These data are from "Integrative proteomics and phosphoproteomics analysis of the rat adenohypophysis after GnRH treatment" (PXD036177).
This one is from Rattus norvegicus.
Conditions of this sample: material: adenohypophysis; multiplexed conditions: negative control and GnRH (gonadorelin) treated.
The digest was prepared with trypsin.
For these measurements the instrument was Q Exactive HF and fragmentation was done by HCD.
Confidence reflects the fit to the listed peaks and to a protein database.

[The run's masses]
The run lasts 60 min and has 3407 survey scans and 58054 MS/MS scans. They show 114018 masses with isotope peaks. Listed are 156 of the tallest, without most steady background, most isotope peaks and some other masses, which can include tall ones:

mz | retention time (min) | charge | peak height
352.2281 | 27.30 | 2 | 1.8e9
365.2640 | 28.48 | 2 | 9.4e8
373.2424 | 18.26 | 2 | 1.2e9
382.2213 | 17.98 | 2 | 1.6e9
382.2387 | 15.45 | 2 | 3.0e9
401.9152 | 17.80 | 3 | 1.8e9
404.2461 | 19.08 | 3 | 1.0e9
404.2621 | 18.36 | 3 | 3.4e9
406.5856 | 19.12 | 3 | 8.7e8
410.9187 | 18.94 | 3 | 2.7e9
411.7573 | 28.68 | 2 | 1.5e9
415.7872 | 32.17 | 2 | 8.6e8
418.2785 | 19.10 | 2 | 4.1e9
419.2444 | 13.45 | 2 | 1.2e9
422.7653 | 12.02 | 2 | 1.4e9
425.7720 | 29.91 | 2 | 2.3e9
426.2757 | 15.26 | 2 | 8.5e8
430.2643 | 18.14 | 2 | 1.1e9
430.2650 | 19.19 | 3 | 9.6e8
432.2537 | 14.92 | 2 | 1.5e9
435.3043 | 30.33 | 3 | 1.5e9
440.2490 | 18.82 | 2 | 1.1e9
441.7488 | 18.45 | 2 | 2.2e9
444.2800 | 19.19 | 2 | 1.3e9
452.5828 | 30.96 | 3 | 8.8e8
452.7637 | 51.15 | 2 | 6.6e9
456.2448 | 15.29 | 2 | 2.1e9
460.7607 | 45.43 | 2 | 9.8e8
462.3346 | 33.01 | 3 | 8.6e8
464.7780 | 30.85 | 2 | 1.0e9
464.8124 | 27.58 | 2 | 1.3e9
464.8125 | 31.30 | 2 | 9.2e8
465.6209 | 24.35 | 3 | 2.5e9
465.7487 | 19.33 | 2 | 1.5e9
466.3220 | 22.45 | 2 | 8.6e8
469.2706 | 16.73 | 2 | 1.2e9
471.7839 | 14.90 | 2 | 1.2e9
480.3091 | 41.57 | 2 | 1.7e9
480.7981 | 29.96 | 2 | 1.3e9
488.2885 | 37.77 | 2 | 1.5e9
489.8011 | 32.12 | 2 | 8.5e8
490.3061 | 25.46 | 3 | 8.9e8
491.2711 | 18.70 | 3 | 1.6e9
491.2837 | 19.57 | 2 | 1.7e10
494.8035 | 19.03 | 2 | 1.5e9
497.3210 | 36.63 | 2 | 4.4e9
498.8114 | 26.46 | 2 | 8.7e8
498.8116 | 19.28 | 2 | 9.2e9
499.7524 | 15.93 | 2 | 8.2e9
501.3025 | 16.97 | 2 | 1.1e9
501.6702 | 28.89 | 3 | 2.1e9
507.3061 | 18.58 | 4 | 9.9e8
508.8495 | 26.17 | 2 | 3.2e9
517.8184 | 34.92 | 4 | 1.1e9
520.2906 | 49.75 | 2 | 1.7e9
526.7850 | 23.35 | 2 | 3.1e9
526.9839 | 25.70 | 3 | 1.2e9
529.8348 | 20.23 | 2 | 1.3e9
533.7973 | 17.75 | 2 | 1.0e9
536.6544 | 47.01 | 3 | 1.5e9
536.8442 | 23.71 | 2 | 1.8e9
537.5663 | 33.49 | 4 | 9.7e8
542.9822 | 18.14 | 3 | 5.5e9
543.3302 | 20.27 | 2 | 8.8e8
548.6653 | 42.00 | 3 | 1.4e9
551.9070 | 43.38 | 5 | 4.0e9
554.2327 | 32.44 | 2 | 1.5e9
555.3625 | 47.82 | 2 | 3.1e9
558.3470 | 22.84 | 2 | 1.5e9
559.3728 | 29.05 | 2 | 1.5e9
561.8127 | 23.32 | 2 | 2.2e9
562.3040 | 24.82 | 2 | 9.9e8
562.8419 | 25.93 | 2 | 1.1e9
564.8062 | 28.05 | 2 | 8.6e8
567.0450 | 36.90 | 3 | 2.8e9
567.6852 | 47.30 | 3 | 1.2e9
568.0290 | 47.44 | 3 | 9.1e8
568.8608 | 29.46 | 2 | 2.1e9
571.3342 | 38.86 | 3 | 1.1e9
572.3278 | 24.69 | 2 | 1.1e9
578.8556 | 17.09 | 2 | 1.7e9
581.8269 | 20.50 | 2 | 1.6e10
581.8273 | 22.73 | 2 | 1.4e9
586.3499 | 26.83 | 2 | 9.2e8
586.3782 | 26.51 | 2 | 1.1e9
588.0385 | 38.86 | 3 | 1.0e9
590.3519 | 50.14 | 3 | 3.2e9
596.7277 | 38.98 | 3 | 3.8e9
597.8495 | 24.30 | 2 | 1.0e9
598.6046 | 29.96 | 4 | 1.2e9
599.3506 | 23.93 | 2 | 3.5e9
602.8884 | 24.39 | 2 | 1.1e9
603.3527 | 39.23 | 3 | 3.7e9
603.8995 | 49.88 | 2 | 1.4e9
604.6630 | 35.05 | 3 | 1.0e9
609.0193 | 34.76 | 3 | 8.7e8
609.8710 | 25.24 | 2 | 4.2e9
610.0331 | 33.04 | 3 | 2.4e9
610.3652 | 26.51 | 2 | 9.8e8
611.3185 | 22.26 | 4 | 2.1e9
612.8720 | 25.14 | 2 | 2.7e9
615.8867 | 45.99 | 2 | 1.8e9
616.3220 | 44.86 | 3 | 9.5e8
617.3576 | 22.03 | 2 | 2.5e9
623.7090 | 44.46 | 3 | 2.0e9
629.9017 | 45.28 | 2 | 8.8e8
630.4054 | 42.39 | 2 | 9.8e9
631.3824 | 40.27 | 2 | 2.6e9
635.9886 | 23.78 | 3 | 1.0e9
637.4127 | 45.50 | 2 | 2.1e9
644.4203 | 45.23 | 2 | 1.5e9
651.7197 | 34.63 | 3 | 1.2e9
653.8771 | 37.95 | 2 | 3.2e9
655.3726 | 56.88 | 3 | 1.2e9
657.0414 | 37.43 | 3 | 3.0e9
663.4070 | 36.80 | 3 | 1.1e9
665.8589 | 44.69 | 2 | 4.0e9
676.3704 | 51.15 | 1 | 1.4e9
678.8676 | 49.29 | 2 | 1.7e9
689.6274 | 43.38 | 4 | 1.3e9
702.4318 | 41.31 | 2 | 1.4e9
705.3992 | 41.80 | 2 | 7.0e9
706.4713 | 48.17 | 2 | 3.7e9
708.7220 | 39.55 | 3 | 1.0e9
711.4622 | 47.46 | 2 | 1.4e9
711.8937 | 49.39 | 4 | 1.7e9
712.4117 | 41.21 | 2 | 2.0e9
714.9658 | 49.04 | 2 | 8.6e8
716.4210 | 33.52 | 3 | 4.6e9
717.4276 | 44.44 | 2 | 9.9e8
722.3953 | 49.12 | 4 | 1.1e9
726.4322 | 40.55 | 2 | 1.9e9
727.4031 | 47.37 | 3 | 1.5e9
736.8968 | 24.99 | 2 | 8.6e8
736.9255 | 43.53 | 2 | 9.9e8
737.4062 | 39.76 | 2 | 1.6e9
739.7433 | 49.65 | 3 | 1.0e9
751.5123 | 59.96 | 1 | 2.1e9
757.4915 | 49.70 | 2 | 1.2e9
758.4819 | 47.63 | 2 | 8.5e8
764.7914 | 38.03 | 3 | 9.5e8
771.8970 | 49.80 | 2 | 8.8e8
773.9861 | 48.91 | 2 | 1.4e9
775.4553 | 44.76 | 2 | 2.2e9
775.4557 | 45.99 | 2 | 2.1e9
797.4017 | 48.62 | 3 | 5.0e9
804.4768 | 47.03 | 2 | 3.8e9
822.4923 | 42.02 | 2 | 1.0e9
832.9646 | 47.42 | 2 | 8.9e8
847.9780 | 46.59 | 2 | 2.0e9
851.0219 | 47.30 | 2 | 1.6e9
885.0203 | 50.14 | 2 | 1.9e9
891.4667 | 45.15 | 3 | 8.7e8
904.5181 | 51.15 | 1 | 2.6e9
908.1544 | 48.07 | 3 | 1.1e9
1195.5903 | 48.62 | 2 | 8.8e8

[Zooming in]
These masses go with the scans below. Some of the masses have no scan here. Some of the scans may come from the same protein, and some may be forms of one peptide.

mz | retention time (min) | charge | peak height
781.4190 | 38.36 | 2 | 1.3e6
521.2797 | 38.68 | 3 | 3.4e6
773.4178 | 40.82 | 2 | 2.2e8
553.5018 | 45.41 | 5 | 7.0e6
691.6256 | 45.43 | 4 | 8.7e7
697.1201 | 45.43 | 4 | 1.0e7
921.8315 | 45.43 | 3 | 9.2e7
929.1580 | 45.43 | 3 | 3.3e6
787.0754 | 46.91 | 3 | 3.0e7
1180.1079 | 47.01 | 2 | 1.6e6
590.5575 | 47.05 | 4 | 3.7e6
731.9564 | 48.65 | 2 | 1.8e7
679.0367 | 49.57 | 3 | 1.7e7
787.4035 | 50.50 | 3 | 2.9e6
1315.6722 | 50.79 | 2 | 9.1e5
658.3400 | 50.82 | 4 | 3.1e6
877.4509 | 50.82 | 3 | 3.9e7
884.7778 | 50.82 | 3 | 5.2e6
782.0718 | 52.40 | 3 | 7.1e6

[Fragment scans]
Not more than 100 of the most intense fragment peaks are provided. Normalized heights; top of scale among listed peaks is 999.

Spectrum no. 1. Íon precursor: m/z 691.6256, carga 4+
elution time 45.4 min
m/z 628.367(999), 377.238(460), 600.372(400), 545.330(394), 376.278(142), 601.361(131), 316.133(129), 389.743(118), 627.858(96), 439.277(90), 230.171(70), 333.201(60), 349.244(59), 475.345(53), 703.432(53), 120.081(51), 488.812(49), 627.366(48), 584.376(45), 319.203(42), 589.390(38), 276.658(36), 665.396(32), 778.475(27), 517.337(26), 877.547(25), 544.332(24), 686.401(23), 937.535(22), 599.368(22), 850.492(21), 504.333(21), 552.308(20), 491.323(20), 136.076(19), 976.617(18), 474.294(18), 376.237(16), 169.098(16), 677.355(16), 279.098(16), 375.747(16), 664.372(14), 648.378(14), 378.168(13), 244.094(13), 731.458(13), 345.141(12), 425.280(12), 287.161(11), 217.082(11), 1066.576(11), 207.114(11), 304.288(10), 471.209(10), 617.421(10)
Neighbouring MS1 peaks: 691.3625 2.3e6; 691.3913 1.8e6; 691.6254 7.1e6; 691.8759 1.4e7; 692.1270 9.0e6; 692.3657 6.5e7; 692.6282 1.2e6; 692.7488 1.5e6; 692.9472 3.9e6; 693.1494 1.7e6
Peak assignments: y1 = 376.278 | y2 = 475.345 | y3 = 589.390 | y4 = 703.432 | y6 = 937.535 | y7 = 1066.576 | b4 = 552.308 | b4²⁺ = 276.658 | b5 = 665.396 | b5²⁺ = 333.201 | b6 = 778.475 | b6²⁺ = 389.743 | b7 = 877.547 | b7²⁺ = 439.277 | b8 = 976.617 | b8²⁺ = 488.812 | b10²⁺ = 627.858 | y4-NH3 = 686.401 | TDQ internal = 345.141 | VYD internal = 378.168 | immonium F = 120.081 | immonium Y = 136.076 | cleaved tag = 230.171
Top hit: [TMT6plex]-GAHGIIVVYDVTDQESFNNVK[TMT6plex] (near certain)

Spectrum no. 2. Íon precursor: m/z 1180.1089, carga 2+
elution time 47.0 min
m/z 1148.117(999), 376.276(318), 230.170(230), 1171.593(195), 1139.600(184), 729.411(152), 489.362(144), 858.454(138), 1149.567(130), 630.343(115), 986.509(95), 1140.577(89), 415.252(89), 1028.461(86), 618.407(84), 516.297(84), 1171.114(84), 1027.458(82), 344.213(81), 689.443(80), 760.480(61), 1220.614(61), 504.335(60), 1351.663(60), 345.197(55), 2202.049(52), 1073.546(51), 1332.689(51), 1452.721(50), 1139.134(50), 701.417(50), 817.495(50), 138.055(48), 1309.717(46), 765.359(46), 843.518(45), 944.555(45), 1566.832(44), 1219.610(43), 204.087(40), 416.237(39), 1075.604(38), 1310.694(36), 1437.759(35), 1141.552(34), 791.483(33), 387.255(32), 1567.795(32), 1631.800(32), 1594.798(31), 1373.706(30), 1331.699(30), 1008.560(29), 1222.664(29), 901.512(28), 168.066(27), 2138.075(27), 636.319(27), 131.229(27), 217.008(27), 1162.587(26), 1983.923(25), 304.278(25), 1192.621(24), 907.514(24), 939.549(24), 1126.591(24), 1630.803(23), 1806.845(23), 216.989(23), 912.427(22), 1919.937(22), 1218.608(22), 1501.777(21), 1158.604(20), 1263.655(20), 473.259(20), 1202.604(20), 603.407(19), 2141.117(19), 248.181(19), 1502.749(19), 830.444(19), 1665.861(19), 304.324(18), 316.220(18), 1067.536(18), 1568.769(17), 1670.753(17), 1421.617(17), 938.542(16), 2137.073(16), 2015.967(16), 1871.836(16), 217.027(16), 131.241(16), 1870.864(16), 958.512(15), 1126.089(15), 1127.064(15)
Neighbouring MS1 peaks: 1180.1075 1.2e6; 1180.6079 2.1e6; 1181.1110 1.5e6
Peak assignments: y1 = 376.276 | y2 = 489.362 | y3 = 618.407 | y4 = 689.443 | y5 = 760.480 | y6 = 907.514 | y7 = 1008.560 | y8 = 1139.600 | y10 = 1373.706 | y11 = 1501.777 | y12 = 1630.803 | b1 = 344.213 | b2 = 415.252 | b3 = 516.297 | b4 = 630.343 | b5 = 729.411 | b6 = 858.454 | b7 = 986.509 | b8 = 1073.546 | b9 = 1220.614 | b10 = 1351.663 | b11 = 1452.721 | b15 = 1870.864 | b16 = 1983.923 | y6-CH4SO = 843.518 | y8-CH4SO = 1075.604 | y11-CH4SO = 1437.759 | b9-H2O = 1202.604 | b16-CH4SO = 1919.937 | a1 = 316.220 | a2 = 387.255 | a5 = 701.417 | a7 = 958.512 | a9 = 1192.621 | parent-H2O²⁺ = 1171.114 | parent-NH3²⁺ = 1171.593 | cleaved tag = 230.170 | y12 13C = 1631.800
Top hit: [TMT6plex]-NATNVEQSFMTM[Oxidation]AAEIK[TMT6plex] (near certain)

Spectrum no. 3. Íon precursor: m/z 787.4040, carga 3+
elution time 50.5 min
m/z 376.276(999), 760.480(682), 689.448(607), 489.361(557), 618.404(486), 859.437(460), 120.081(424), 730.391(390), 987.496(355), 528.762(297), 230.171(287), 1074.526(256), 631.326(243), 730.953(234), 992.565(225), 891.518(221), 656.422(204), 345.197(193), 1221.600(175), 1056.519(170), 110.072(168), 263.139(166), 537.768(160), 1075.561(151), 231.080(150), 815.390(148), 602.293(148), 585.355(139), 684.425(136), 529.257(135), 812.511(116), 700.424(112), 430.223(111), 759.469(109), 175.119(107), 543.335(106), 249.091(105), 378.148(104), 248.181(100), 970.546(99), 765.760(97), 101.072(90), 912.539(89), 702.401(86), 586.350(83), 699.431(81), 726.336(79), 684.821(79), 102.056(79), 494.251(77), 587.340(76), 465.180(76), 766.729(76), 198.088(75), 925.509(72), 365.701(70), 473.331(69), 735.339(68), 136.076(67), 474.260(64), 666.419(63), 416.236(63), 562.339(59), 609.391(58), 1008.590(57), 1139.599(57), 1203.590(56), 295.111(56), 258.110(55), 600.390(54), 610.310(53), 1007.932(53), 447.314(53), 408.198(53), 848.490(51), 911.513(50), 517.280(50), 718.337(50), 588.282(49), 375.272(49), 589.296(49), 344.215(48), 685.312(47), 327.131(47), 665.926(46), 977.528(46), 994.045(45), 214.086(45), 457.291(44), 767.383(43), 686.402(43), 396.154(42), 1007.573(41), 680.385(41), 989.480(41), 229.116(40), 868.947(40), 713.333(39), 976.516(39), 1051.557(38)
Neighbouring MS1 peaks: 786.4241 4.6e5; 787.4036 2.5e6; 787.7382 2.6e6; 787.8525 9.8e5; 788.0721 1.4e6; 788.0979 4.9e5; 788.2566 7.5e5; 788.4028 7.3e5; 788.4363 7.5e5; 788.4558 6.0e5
Against scan 2, the neutral mass is about 0.99 Da heavier. Recurring here: scan 2's y1, y2, y3, y5 and y8. Moved by the same mass: scan 2's b1 to 345.197, b2 to 416.236, b3 to 517.280, b4 to 631.326, b5 to 730.391.
Peak assignments: y1 = 376.276 | y2 = 489.361 | y3 = 618.404 | y5 = 760.480 | y6 = 891.518 | y7 = 992.565 | y8 = 1139.599 | b1 = 345.197 | b2 = 416.236 | b3 = 517.280 | b4 = 631.326 | b5 = 730.391 | b6 = 859.437 | b7 = 987.496 | b8 = 1074.526 | b9 = 1221.600 | y3-H2O = 600.390 | b8-H2O = 1056.519 | b9-H2O = 1203.590 | a5 = 702.401 | VE internal = 229.116 | M[Oxidation]T-H2O internal = 231.080 | M[Oxidation]T internal = 249.091 | EQ internal = 258.110 | FM[Oxidation] internal = 295.111 | immonium Q = 101.072 | immonium E = 102.056 | immonium F = 120.081 | cleaved tag = 230.171
Top hit: [TMT6plex]-N[Deamidated]ATNVEQSFM[Oxidation]TMAAEIK[TMT6plex] (near certain)

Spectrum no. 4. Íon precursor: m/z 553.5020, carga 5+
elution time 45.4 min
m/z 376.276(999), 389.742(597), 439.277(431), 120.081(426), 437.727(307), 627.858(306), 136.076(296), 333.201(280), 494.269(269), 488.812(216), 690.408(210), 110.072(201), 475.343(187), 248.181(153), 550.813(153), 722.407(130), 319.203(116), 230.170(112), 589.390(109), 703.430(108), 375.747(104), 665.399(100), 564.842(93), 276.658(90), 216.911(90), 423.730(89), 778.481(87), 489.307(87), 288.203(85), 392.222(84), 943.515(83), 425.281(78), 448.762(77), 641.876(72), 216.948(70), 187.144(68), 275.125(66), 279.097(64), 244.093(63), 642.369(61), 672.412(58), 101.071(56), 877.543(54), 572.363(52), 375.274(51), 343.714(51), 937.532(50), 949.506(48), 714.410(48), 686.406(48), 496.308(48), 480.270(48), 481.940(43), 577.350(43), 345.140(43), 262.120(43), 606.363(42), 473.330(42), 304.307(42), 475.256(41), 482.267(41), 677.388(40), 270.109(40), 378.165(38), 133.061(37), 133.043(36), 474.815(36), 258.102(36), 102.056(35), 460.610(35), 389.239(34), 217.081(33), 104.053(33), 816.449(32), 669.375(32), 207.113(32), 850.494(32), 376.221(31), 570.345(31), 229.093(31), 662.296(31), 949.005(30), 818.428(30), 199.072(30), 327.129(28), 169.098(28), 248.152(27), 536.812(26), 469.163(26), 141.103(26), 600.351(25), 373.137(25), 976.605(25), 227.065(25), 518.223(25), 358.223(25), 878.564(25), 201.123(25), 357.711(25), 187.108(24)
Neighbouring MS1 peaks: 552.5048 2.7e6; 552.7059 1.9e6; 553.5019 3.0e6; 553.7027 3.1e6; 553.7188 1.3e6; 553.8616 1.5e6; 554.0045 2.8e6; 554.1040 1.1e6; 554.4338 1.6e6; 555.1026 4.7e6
Same neutral mass as scan 1, at another charge and at about the same time. The peaks in common include that scan's b8, b8²⁺, b10²⁺, y1, y2, y3, y4 and y6.
Peak assignments: y1 = 376.276 | y2 = 475.343 | y3 = 589.390 | y4 = 703.430 | y5 = 850.494 | y6 = 937.532 | b2 = 358.223 | b3²⁺ = 248.152 | b4²⁺ = 276.658 | b5 = 665.399 | b5²⁺ = 333.201 | b6 = 778.481 | b6²⁺ = 389.742 | b7 = 877.543 | b7²⁺ = 439.277 | b8 = 976.605 | b8²⁺ = 488.812 | b9²⁺ = 570.345 | b10²⁺ = 627.858 | b11²⁺ = 677.388 | y3-NH3 = 572.363 | y4-NH3 = 686.406 | TD-H2O internal = 199.072 | VT internal = 201.123 | TD internal = 217.081 | NN internal = 229.093 | DQ internal = 244.093 | FN internal = 262.120 | YD internal = 279.097 | TDQ-H2O internal = 327.129 | TDQ internal = 345.140 | DQE internal = 373.137 | VYD internal = 378.165 | immonium Q = 101.071 | immonium E = 102.056 | immonium H = 110.072 | immonium F = 120.081 | immonium Y = 136.076 | cleaved tag = 230.170
Top hit: [TMT6plex]-GAHGIIVVYDVTDQESFNNVK[TMT6plex] (near certain)

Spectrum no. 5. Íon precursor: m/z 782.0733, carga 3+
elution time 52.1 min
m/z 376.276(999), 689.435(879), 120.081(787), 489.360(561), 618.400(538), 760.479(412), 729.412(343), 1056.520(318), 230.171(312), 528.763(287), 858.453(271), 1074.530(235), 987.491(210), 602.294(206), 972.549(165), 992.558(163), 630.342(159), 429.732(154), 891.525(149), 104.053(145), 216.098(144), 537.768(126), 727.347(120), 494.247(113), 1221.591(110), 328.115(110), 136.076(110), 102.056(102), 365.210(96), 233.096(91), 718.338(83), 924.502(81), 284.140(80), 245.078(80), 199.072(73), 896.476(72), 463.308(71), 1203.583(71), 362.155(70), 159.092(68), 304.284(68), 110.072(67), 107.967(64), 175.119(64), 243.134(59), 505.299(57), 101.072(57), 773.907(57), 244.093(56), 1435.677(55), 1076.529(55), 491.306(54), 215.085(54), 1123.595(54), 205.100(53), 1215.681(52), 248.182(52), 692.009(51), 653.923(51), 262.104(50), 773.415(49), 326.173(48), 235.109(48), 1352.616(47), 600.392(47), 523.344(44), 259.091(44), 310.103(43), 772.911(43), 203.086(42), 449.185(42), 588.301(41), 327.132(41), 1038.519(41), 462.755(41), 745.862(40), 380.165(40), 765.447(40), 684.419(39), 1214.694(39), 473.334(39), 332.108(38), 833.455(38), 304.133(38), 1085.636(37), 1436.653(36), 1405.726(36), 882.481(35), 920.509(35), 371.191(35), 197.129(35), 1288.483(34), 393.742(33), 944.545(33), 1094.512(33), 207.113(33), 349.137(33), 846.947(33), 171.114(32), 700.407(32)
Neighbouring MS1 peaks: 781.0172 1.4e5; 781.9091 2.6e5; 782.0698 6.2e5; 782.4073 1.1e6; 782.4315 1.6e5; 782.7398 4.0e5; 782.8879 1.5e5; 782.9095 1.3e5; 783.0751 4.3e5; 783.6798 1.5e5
Relative to scan 3, the neutral mass is about 15.99 Da lighter. The peaks in common include that scan's b8, b9, y1, y2, y3, y5, y6 and y7. Shifted by that mass: scan 3's y8 to 1123.595.
Peak assignments: y1 = 376.276 | y2 = 489.360 | y3 = 618.400 | y4 = 689.435 | y5 = 760.479 | y6 = 891.525 | y7 = 992.558 | y8 = 1123.595 | b4 = 630.342 | b5 = 729.412 | b6 = 858.453 | b7 = 987.491 | b8 = 1074.530 | b9 = 1221.591 | b10 = 1352.616 | y3-H2O = 600.392 | b8-H2O = 1056.520 | b9-H2O = 1203.583 | b11-H2O = 1435.677 | b11-NH3 = 1436.653 | MA internal = 203.086 | MT-CO internal = 205.100 | SF-CO internal = 207.113 | MT-H2O internal = 215.085 | TN internal = 216.098 | MT internal = 233.096 | SF internal = 235.109 | EI internal = 243.134 | EQ[Deamidated] internal = 259.091 | TMA internal = 304.133 | FMT-H2O internal = 362.155 | FMT internal = 380.165 | immonium E = 102.056 | immonium M = 104.053 | immonium F = 120.081 | cleaved tag = 230.171
Top hit: [TMT6plex]-NATNVEQ[Deamidated]SFMTMAAEIK[TMT6plex] (near certain)

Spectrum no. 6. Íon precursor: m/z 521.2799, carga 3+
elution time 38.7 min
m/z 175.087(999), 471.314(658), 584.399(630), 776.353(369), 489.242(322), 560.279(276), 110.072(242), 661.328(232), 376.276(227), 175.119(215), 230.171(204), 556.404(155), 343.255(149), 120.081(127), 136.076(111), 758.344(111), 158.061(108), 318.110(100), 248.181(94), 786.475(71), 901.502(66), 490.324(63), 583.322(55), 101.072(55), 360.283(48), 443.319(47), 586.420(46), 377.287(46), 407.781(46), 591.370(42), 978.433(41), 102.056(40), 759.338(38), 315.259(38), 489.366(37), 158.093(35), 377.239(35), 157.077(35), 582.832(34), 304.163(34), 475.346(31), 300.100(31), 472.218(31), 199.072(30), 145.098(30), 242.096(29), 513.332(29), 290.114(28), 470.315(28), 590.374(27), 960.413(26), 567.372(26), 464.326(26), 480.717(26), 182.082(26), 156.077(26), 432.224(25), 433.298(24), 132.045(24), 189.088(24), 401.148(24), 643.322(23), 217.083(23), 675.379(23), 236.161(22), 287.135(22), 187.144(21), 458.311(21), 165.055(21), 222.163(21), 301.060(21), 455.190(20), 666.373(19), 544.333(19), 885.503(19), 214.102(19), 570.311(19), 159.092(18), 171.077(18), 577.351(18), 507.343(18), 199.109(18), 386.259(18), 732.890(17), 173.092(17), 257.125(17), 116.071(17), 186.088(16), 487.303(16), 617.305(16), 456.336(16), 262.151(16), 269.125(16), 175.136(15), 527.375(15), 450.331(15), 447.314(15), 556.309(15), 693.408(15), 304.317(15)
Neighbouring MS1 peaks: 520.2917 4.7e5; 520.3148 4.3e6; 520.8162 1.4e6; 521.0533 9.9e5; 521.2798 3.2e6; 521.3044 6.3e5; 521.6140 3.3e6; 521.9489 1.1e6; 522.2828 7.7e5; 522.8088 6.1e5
Peak assignments: y1 = 175.119 | y2 = 304.163 | y3 = 432.224 | y4 = 489.242 | y5 = 560.279 | y6 = 661.328 | y7 = 776.353 | y8 = 978.433 | b1 = 343.255 | b2 = 471.314 | b3 = 584.399 | b4 = 786.475 | b5 = 901.502 | y1-NH3 = 158.093 | y2-NH3 = 287.135 | y4-NH3 = 472.218 | y6-H2O = 643.322 | y7-H2O = 758.344 | y8-H2O = 960.413 | y8-H2O²⁺ = 480.717 | b3-NH3 = 567.372 | a1 = 315.259 | a2 = 443.319 | a3 = 556.404 | TA-CO internal = 145.098 | TA internal = 173.092 | GQ internal = 186.088 | DT-CO internal = 189.088 | DT-H2O internal = 199.072 | DT internal = 217.083 | AGQ internal = 257.125 | W[Oxidation]D-CO internal = 290.114 | W[Oxidation]D internal = 318.110 | immonium Q = 101.072 | immonium E = 102.056 | immonium W = 159.092 | cleaved tag = 230.171
Top hit: [TMT6plex]-LQIW[Oxidation]DTAGQER (toss-up); or [TMT6plex]-LQLW[Oxidation]DTAGQER (long shot)

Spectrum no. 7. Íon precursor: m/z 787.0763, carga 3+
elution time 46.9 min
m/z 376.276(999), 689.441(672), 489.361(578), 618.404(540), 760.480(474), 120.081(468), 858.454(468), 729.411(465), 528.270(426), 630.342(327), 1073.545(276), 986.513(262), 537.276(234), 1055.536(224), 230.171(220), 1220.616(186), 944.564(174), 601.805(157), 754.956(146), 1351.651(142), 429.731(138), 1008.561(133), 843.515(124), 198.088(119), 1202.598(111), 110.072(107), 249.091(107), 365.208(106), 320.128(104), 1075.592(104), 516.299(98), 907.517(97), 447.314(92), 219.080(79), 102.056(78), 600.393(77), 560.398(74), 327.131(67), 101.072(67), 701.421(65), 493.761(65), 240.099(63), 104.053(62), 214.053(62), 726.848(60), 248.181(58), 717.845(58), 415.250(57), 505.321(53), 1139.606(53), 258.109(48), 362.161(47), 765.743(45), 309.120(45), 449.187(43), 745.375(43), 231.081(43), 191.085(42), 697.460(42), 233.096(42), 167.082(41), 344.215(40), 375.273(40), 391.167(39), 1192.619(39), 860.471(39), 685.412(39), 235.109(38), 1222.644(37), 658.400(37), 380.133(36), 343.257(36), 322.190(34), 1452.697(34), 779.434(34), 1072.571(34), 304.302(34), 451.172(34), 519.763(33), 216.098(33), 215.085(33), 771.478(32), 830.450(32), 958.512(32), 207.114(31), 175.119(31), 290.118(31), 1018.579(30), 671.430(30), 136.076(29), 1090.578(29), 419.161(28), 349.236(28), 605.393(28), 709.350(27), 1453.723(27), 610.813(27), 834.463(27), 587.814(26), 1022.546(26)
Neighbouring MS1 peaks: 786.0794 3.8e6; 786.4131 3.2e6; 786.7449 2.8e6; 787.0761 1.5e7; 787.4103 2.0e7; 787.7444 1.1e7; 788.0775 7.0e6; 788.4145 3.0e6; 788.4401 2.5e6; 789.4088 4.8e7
Same neutral mass as scan 2, at another charge and at about the same time. Recurring here: scan 2's y1, y2, y3, y4, y5, y6, y7 and y8.
Peak assignments: y1 = 376.276 | y2 = 489.361 | y3 = 618.404 | y4 = 689.441 | y5 = 760.480 | y6 = 907.517 | y7 = 1008.561 | y8 = 1139.606 | b1 = 344.215 | b2 = 415.250 | b3 = 516.299 | b4 = 630.342 | b5 = 729.411 | b6 = 858.454 | b7 = 986.513 | b8 = 1073.545 | b9 = 1220.616 | b10 = 1351.651 | b11 = 1452.697 | y3-H2O = 600.393 | y4-H2O = 671.430 | y6-CH4SO = 843.515 | y7-CH4SO = 944.564 | b8-H2O = 1055.536 | b9-H2O = 1202.598 | a5 = 701.421 | a7 = 958.512 | a9 = 1192.619 | parent-CH4SO³⁺ = 765.743 | M[Oxidation]A-CO internal = 191.085 | TN-H2O internal = 198.088 | SF-CO internal = 207.114 | MT-H2O internal = 215.085 | TN internal = 216.098 | M[Oxidation]A internal = 219.080 | TM[Oxidation]-H2O internal = 231.081 | MT internal = 233.096 | SF internal = 235.109 | EQ-H2O internal = 240.099 | TM[Oxidation] internal = 249.091 | EQ internal = 258.109 | M[Oxidation]AA internal = 290.118 | TM[Oxidation]A internal = 320.128 | MTM[Oxidation] internal = 380.133 | TM[Oxidation]AA internal = 391.167 | M[Oxidation]AAE internal = 419.161 | MTM[Oxidation]A internal = 451.172 | immonium Q = 101.072 | immonium E = 102.056 | immonium M = 104.053 | immonium F = 120.081 | cleaved tag = 230.171
Top hit: [TMT6plex]-NATNVEQSFMTM[Oxidation]AAEIK[TMT6plex] (near certain)
Probable second peptide in the scan: [TMT6plex]-LVQDYGLESEVAQHLAK[TMT6plex]/3 at m/z 786.78, with y2 = 447.314 | y3 = 560.398 | b4 = 685.412 | y4 = 697.460 | b7 = 1018.579

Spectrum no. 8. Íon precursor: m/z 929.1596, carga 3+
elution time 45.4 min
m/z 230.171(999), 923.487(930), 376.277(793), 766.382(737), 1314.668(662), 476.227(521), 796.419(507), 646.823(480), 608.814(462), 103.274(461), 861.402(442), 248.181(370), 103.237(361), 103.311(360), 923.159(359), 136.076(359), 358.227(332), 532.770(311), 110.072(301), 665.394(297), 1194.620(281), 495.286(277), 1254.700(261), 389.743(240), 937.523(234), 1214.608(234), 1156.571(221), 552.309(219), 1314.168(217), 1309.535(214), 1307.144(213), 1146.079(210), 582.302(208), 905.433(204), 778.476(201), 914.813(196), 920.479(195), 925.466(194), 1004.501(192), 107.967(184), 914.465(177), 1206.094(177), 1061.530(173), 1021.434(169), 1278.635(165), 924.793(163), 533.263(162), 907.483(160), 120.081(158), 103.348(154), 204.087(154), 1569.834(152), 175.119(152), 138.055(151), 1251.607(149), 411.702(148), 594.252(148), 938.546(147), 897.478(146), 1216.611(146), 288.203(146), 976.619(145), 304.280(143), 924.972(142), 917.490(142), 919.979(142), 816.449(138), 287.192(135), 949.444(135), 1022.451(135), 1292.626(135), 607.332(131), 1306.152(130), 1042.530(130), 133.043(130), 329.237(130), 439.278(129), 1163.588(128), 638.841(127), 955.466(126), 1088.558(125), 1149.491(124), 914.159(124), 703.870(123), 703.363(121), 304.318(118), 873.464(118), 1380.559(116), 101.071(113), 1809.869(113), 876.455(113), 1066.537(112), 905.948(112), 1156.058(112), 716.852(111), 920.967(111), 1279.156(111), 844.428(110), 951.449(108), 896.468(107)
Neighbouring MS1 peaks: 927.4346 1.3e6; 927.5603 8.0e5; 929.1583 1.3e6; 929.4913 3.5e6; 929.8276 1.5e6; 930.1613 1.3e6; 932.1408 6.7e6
Relative to scan 4, the neutral mass is about 21.98 Da heavier. Shared peaks include scan 4's b2, b5, b6, b6²⁺, b7²⁺, b8, y1 and y6.
Peak assignments: y1 = 376.277 | y6 = 937.523 | y7 = 1088.558 | y8 = 1216.611 | y8²⁺ = 608.814 | y10²⁺ = 716.852 | y11²⁺ = 766.382 | y13 = 1809.869 | y13²⁺ = 905.433 | y15²⁺ = 1004.501 | y18²⁺ = 1146.079 | y19²⁺ = 1214.608 | b1 = 287.192 | b2 = 358.227 | b3 = 495.286 | b4 = 552.309 | b5 = 665.394 | b6 = 778.476 | b6²⁺ = 389.743 | b7²⁺ = 439.278 | b8 = 976.619 | b10 = 1254.700 | b13 = 1569.834 | b15²⁺ = 924.972 | b19²⁺ = 1156.058 | y19-NH3²⁺ = 1206.094 | parent-H2O³⁺ = 923.159 | parent-NH3³⁺ = 923.487 | immonium Q = 101.071 | immonium H = 110.072 | immonium F = 120.081 | immonium Y = 136.076 | cleaved tag = 230.171 | b15²⁺ 13C = 925.466
Top hit: [TMT6plex]-GAHGIIVVYDVTDQESFNNVK[TMT6plex] + a sodium ion in place of a proton (+21.982 Da) (site open) (very likely)

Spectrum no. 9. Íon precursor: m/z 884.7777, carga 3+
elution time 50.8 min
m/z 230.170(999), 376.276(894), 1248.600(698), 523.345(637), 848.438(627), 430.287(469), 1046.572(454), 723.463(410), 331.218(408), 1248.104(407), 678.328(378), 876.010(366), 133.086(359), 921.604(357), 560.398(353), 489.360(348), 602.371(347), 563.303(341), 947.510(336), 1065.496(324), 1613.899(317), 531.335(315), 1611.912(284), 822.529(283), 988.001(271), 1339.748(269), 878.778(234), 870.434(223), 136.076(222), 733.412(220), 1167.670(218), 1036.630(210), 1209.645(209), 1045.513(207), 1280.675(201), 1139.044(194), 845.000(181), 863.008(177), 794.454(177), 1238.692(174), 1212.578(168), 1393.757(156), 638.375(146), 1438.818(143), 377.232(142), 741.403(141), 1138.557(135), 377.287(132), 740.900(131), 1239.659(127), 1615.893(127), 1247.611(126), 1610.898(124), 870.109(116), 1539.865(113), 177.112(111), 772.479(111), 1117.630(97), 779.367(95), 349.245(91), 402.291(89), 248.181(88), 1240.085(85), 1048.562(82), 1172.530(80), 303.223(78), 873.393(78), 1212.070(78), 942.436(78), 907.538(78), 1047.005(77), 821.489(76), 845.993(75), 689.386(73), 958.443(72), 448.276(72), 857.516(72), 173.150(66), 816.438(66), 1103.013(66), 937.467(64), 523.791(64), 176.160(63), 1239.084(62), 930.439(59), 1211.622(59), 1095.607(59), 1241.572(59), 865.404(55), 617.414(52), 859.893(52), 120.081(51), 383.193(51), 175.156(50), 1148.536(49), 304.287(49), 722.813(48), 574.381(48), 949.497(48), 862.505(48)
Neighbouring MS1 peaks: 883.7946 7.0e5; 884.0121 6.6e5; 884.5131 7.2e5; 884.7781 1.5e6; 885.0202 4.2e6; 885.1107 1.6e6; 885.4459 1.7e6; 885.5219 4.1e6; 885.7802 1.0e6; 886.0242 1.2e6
Peak assignments: -
Top hit: unknown

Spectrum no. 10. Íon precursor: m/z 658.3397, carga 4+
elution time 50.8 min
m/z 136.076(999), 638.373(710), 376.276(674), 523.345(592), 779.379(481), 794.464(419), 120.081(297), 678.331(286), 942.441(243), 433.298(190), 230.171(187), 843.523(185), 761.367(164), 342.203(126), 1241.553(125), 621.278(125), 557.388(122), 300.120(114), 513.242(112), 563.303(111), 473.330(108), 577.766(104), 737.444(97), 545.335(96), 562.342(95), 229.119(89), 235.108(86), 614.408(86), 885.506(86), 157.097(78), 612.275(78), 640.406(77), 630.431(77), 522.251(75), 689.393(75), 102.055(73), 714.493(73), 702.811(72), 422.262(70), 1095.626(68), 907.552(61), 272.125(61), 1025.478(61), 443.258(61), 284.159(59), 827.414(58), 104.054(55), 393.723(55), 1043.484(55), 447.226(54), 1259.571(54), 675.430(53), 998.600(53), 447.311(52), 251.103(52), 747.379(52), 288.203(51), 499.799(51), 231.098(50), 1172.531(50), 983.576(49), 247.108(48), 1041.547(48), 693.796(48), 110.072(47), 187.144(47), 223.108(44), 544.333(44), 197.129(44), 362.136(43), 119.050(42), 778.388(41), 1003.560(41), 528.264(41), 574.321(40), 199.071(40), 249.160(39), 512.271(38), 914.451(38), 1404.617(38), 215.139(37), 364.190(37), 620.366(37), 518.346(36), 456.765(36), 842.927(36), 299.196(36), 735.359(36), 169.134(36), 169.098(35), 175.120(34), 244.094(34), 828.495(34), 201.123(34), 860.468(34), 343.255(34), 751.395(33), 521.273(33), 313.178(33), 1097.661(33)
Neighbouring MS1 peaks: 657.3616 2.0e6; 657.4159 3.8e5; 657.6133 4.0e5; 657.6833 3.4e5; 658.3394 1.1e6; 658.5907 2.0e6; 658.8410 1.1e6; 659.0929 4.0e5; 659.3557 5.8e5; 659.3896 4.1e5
Peak assignments: y1 = 376.276 | y2 = 523.345 | y3 = 638.373 | y4 = 737.444 | y5 = 794.464 | y6 = 907.552 | y8 = 1095.626 | b3 = 563.303 | b4 = 678.331 | b5 = 779.379 | b6 = 942.441 | b7 = 1043.484 | b8 = 1172.531 | b9 = 1259.571 | y3-H2O = 620.366 | b5-H2O = 761.367 | b7-H2O = 1025.478 | b9-H2O = 1241.553 | b10-H2O = 1404.617 | a6 = 914.451 | GV internal = 157.097 | TI-CO internal = 187.144 | TI-H2O internal = 197.129 | IS internal = 201.123 | TI internal = 215.139 | SY-CO internal = 223.108 | TE internal = 231.098 | SY internal = 251.103 | GVD internal = 272.125 | SYI internal = 364.190 | immonium E = 102.055 | immonium F = 120.081 | immonium Y = 136.076 | cleaved tag = 230.171
Top hit: [TMT6plex]-FADDTYTESYISTIGVDFK[TMT6plex] (near certain)

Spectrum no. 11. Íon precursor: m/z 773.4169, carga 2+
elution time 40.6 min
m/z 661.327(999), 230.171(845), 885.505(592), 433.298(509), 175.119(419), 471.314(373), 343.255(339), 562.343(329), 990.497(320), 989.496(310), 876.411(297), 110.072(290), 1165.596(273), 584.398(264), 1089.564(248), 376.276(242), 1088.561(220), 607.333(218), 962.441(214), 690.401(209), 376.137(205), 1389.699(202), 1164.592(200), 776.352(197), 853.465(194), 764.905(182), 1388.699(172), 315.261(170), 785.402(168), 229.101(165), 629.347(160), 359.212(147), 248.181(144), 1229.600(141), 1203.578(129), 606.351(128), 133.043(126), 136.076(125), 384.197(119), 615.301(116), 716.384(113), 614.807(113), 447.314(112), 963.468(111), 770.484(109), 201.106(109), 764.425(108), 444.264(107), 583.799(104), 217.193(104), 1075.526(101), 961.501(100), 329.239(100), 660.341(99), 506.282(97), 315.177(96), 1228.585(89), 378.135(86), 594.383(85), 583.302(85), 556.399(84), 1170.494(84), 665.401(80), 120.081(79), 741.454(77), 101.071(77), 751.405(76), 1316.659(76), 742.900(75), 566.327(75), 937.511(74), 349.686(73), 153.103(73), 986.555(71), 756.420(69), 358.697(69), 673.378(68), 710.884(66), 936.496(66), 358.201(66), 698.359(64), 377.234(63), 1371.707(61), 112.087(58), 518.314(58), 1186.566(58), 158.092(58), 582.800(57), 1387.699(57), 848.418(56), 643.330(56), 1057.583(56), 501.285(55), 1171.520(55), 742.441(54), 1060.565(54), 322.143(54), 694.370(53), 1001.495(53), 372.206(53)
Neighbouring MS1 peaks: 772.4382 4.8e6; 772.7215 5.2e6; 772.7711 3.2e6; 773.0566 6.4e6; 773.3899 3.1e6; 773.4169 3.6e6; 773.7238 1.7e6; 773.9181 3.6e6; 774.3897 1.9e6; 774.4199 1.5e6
Peak assignments: y1 = 175.119 | y6 = 661.327 | y7 = 776.352 | y8 = 962.441 | y9 = 1075.526 | y10 = 1203.578 | b1 = 343.255 | b2 = 471.314 | b3 = 584.398 | b4 = 770.484 | b5 = 885.505 | b6 = 986.555 | b7 = 1057.583 | b10 = 1371.707 | y1-NH3 = 158.092 | a1 = 315.261 | a3 = 556.399 | parent-NH3²⁺ = 764.905 | immonium Q = 101.071 | immonium R-NH3 = 112.087 | cleaved tag = 230.171
Top hit: [TMT6plex]-LQIWDTAGQER (toss-up); or [TMT6plex]-LQLWDTAGQER (long shot); or [TMT6plex]-IQIWDTAGQER (long shot)
Probable second peptide in the scan: [TMT6plex]-VDGQSC[Carbamidomethyl]LVPMM[Oxidation]YQEGK[TMT6plex]/3 at m/z 772.72, with y1 = 376.276 | y2 = 433.298 | b2 = 444.264 | b3 = 501.285 | y3 = 562.343 | b4 = 629.347 | y4 = 690.401 | b5 = 716.384 | y5 = 853.465 | b6 = 876.411 | b7 = 989.496 | b8 = 1088.561 | y8 = 1228.585 | b10 = 1316.659

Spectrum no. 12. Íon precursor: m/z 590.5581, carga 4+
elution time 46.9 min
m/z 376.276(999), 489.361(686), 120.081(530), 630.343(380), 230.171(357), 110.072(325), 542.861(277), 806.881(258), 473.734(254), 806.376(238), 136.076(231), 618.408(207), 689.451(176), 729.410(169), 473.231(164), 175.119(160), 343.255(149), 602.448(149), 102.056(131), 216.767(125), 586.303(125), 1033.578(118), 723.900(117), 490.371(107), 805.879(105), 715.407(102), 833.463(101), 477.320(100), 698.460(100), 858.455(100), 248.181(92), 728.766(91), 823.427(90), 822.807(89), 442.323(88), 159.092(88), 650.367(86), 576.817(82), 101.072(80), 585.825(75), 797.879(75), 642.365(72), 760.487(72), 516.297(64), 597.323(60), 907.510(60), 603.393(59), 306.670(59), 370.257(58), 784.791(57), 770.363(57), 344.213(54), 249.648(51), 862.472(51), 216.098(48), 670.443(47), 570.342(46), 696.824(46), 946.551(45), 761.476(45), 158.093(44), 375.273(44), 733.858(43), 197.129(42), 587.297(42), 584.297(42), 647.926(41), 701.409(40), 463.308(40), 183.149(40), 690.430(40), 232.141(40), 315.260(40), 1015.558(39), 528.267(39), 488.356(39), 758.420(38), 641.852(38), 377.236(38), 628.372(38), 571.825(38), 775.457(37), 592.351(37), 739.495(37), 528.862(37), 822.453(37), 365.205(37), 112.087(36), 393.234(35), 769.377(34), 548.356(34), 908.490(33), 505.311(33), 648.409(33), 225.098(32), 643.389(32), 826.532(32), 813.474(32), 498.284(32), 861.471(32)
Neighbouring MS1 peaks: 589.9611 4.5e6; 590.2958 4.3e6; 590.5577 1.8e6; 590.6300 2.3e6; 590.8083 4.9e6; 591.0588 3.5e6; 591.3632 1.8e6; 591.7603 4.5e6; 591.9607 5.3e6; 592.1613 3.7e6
Same neutral mass as scan 2, in a different charge state and at about the same time. Shared peaks include that scan's b4, b5, b6, y1, y2, y3, y5 and y6.
Peak assignments: y1 = 376.276 | y2 = 489.361 | y3 = 618.408 | y5 = 760.487 | y6 = 907.510 | b1 = 344.213 | b3 = 516.297 | b4 = 630.343 | b5 = 729.410 | b6 = 858.455 | b3-H2O = 498.284 | parent-NH3⁴⁺ = 586.303 | immonium Q = 101.072 | immonium E = 102.056 | immonium F = 120.081 | cleaved tag = 230.171
Top hit: [TMT6plex]-NATNVEQSFMTM[Oxidation]AAEIK[TMT6plex] (very likely); or [TMT6plex]-NATNVEQSFM[Oxidation]TMAAEIK[TMT6plex] (long shot)

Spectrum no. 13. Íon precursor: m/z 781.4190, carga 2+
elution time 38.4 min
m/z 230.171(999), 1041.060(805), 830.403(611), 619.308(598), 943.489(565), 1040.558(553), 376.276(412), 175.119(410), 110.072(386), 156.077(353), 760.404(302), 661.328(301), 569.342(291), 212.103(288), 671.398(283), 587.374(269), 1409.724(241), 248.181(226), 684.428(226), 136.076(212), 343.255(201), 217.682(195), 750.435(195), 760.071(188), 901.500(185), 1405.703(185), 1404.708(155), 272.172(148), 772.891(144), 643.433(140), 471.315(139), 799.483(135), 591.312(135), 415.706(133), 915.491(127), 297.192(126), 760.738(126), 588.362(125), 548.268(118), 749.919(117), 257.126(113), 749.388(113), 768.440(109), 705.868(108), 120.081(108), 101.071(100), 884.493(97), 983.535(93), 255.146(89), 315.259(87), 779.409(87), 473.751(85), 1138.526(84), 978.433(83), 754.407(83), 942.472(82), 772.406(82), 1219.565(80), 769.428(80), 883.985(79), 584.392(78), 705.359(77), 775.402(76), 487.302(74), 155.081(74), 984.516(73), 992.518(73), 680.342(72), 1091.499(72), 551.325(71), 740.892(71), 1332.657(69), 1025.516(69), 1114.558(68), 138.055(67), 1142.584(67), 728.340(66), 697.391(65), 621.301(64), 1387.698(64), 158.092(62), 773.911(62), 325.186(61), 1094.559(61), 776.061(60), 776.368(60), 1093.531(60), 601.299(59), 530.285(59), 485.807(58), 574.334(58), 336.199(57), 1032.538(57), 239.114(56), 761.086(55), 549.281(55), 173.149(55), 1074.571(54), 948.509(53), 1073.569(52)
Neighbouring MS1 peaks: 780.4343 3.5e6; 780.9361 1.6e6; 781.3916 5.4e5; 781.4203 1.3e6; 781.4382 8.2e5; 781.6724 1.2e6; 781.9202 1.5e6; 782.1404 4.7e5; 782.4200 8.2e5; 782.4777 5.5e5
Peak assignments: y1 = 175.119 | y6 = 661.328 | y7 = 776.368 | y8 = 978.433 | y9 = 1091.499 | y10 = 1219.565 | b1 = 343.255 | b2 = 471.315 | b3 = 584.392 | b5 = 901.500 | b7 = 1073.569 | b10 = 1387.698 | y1-NH3 = 158.092 | b6-H2O = 984.516 | a1 = 315.259 | parent-H2O²⁺ = 772.406 | parent-NH3²⁺ = 772.891 | immonium Q = 101.071 | cleaved tag = 230.171 | b7 13C = 1074.571
Top hit: [TMT6plex]-LQIW[Oxidation]DTAGQER (long shot); or [TMT6plex]-LQLW[Oxidation]DTAGQER (long shot)

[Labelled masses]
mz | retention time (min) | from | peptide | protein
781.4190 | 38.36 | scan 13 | [TMT6plex]-LQIW[Oxidation]DTAGQER (only a guess) | Rab1A (or a close relative), if the peptide is right
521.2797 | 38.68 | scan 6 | [TMT6plex]-LQIW[Oxidation]DTAGQER (I or L uncertain) | Rab1A (or a close relative)
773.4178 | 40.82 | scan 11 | [TMT6plex]-LQIWDTAGQER (I or L uncertain) | Rab1A (or a close relative)
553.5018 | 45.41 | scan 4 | [TMT6plex]-GAHGIIVVYDVTDQESFNNVK[TMT6plex] | Rab1A
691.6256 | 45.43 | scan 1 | [TMT6plex]-GAHGIIVVYDVTDQESFNNVK[TMT6plex] | Rab1A
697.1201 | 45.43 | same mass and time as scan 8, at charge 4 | [TMT6plex]-GAHGIIVVYDVTDQESFNNVK[TMT6plex] with a sodium ion in place of a proton (+21.982 Da) (unlocalised) | Rab1A
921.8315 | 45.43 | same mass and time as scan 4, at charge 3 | [TMT6plex]-GAHGIIVVYDVTDQESFNNVK[TMT6plex] | Rab1A
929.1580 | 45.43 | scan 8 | [TMT6plex]-GAHGIIVVYDVTDQESFNNVK[TMT6plex] and a sodium ion in place of a proton (+21.982 Da), position not fixed by the fragments | Rab1A
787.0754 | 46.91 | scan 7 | [TMT6plex]-NATNVEQSFMTM[Oxidation]AAEIK[TMT6plex] | Rab1A
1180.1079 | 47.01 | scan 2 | [TMT6plex]-NATNVEQSFMTM[Oxidation]AAEIK[TMT6plex] | Rab1A
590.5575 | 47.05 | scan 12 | [TMT6plex]-NATNVEQSFMTM[Oxidation]AAEIK[TMT6plex] (site uncertain) | Rab1A
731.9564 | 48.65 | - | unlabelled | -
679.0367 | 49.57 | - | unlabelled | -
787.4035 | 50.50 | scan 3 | [TMT6plex]-N[Deamidated]ATNVEQSFM[Oxidation]TMAAEIK[TMT6plex] | Rab1A
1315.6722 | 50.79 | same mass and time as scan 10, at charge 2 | [TMT6plex]-FADDTYTESYISTIGVDFK[TMT6plex] | Rab1A (or a close relative)
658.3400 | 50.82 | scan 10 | [TMT6plex]-FADDTYTESYISTIGVDFK[TMT6plex] | Rab1A (or a close relative)
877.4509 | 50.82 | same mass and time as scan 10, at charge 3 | [TMT6plex]-FADDTYTESYISTIGVDFK[TMT6plex] | Rab1A (or a close relative)
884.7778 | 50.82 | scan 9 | unlabelled | -
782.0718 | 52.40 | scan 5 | [TMT6plex]-NATNVEQ[Deamidated]SFMTMAAEIK[TMT6plex] | Rab1A

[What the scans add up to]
- Scans 1, 2, 3, 4, 5, 6, 7, 8, 10, 11 and 12: 4 peptides of Ras-related protein Rab-1A (Rab1A, Q6NYB7). These scans cover residues 31-49, 62-72, 83-103 and 157-173 of its 205 residues. 2 of the peptides could also come from a close relative. Scan 13 may belong here too.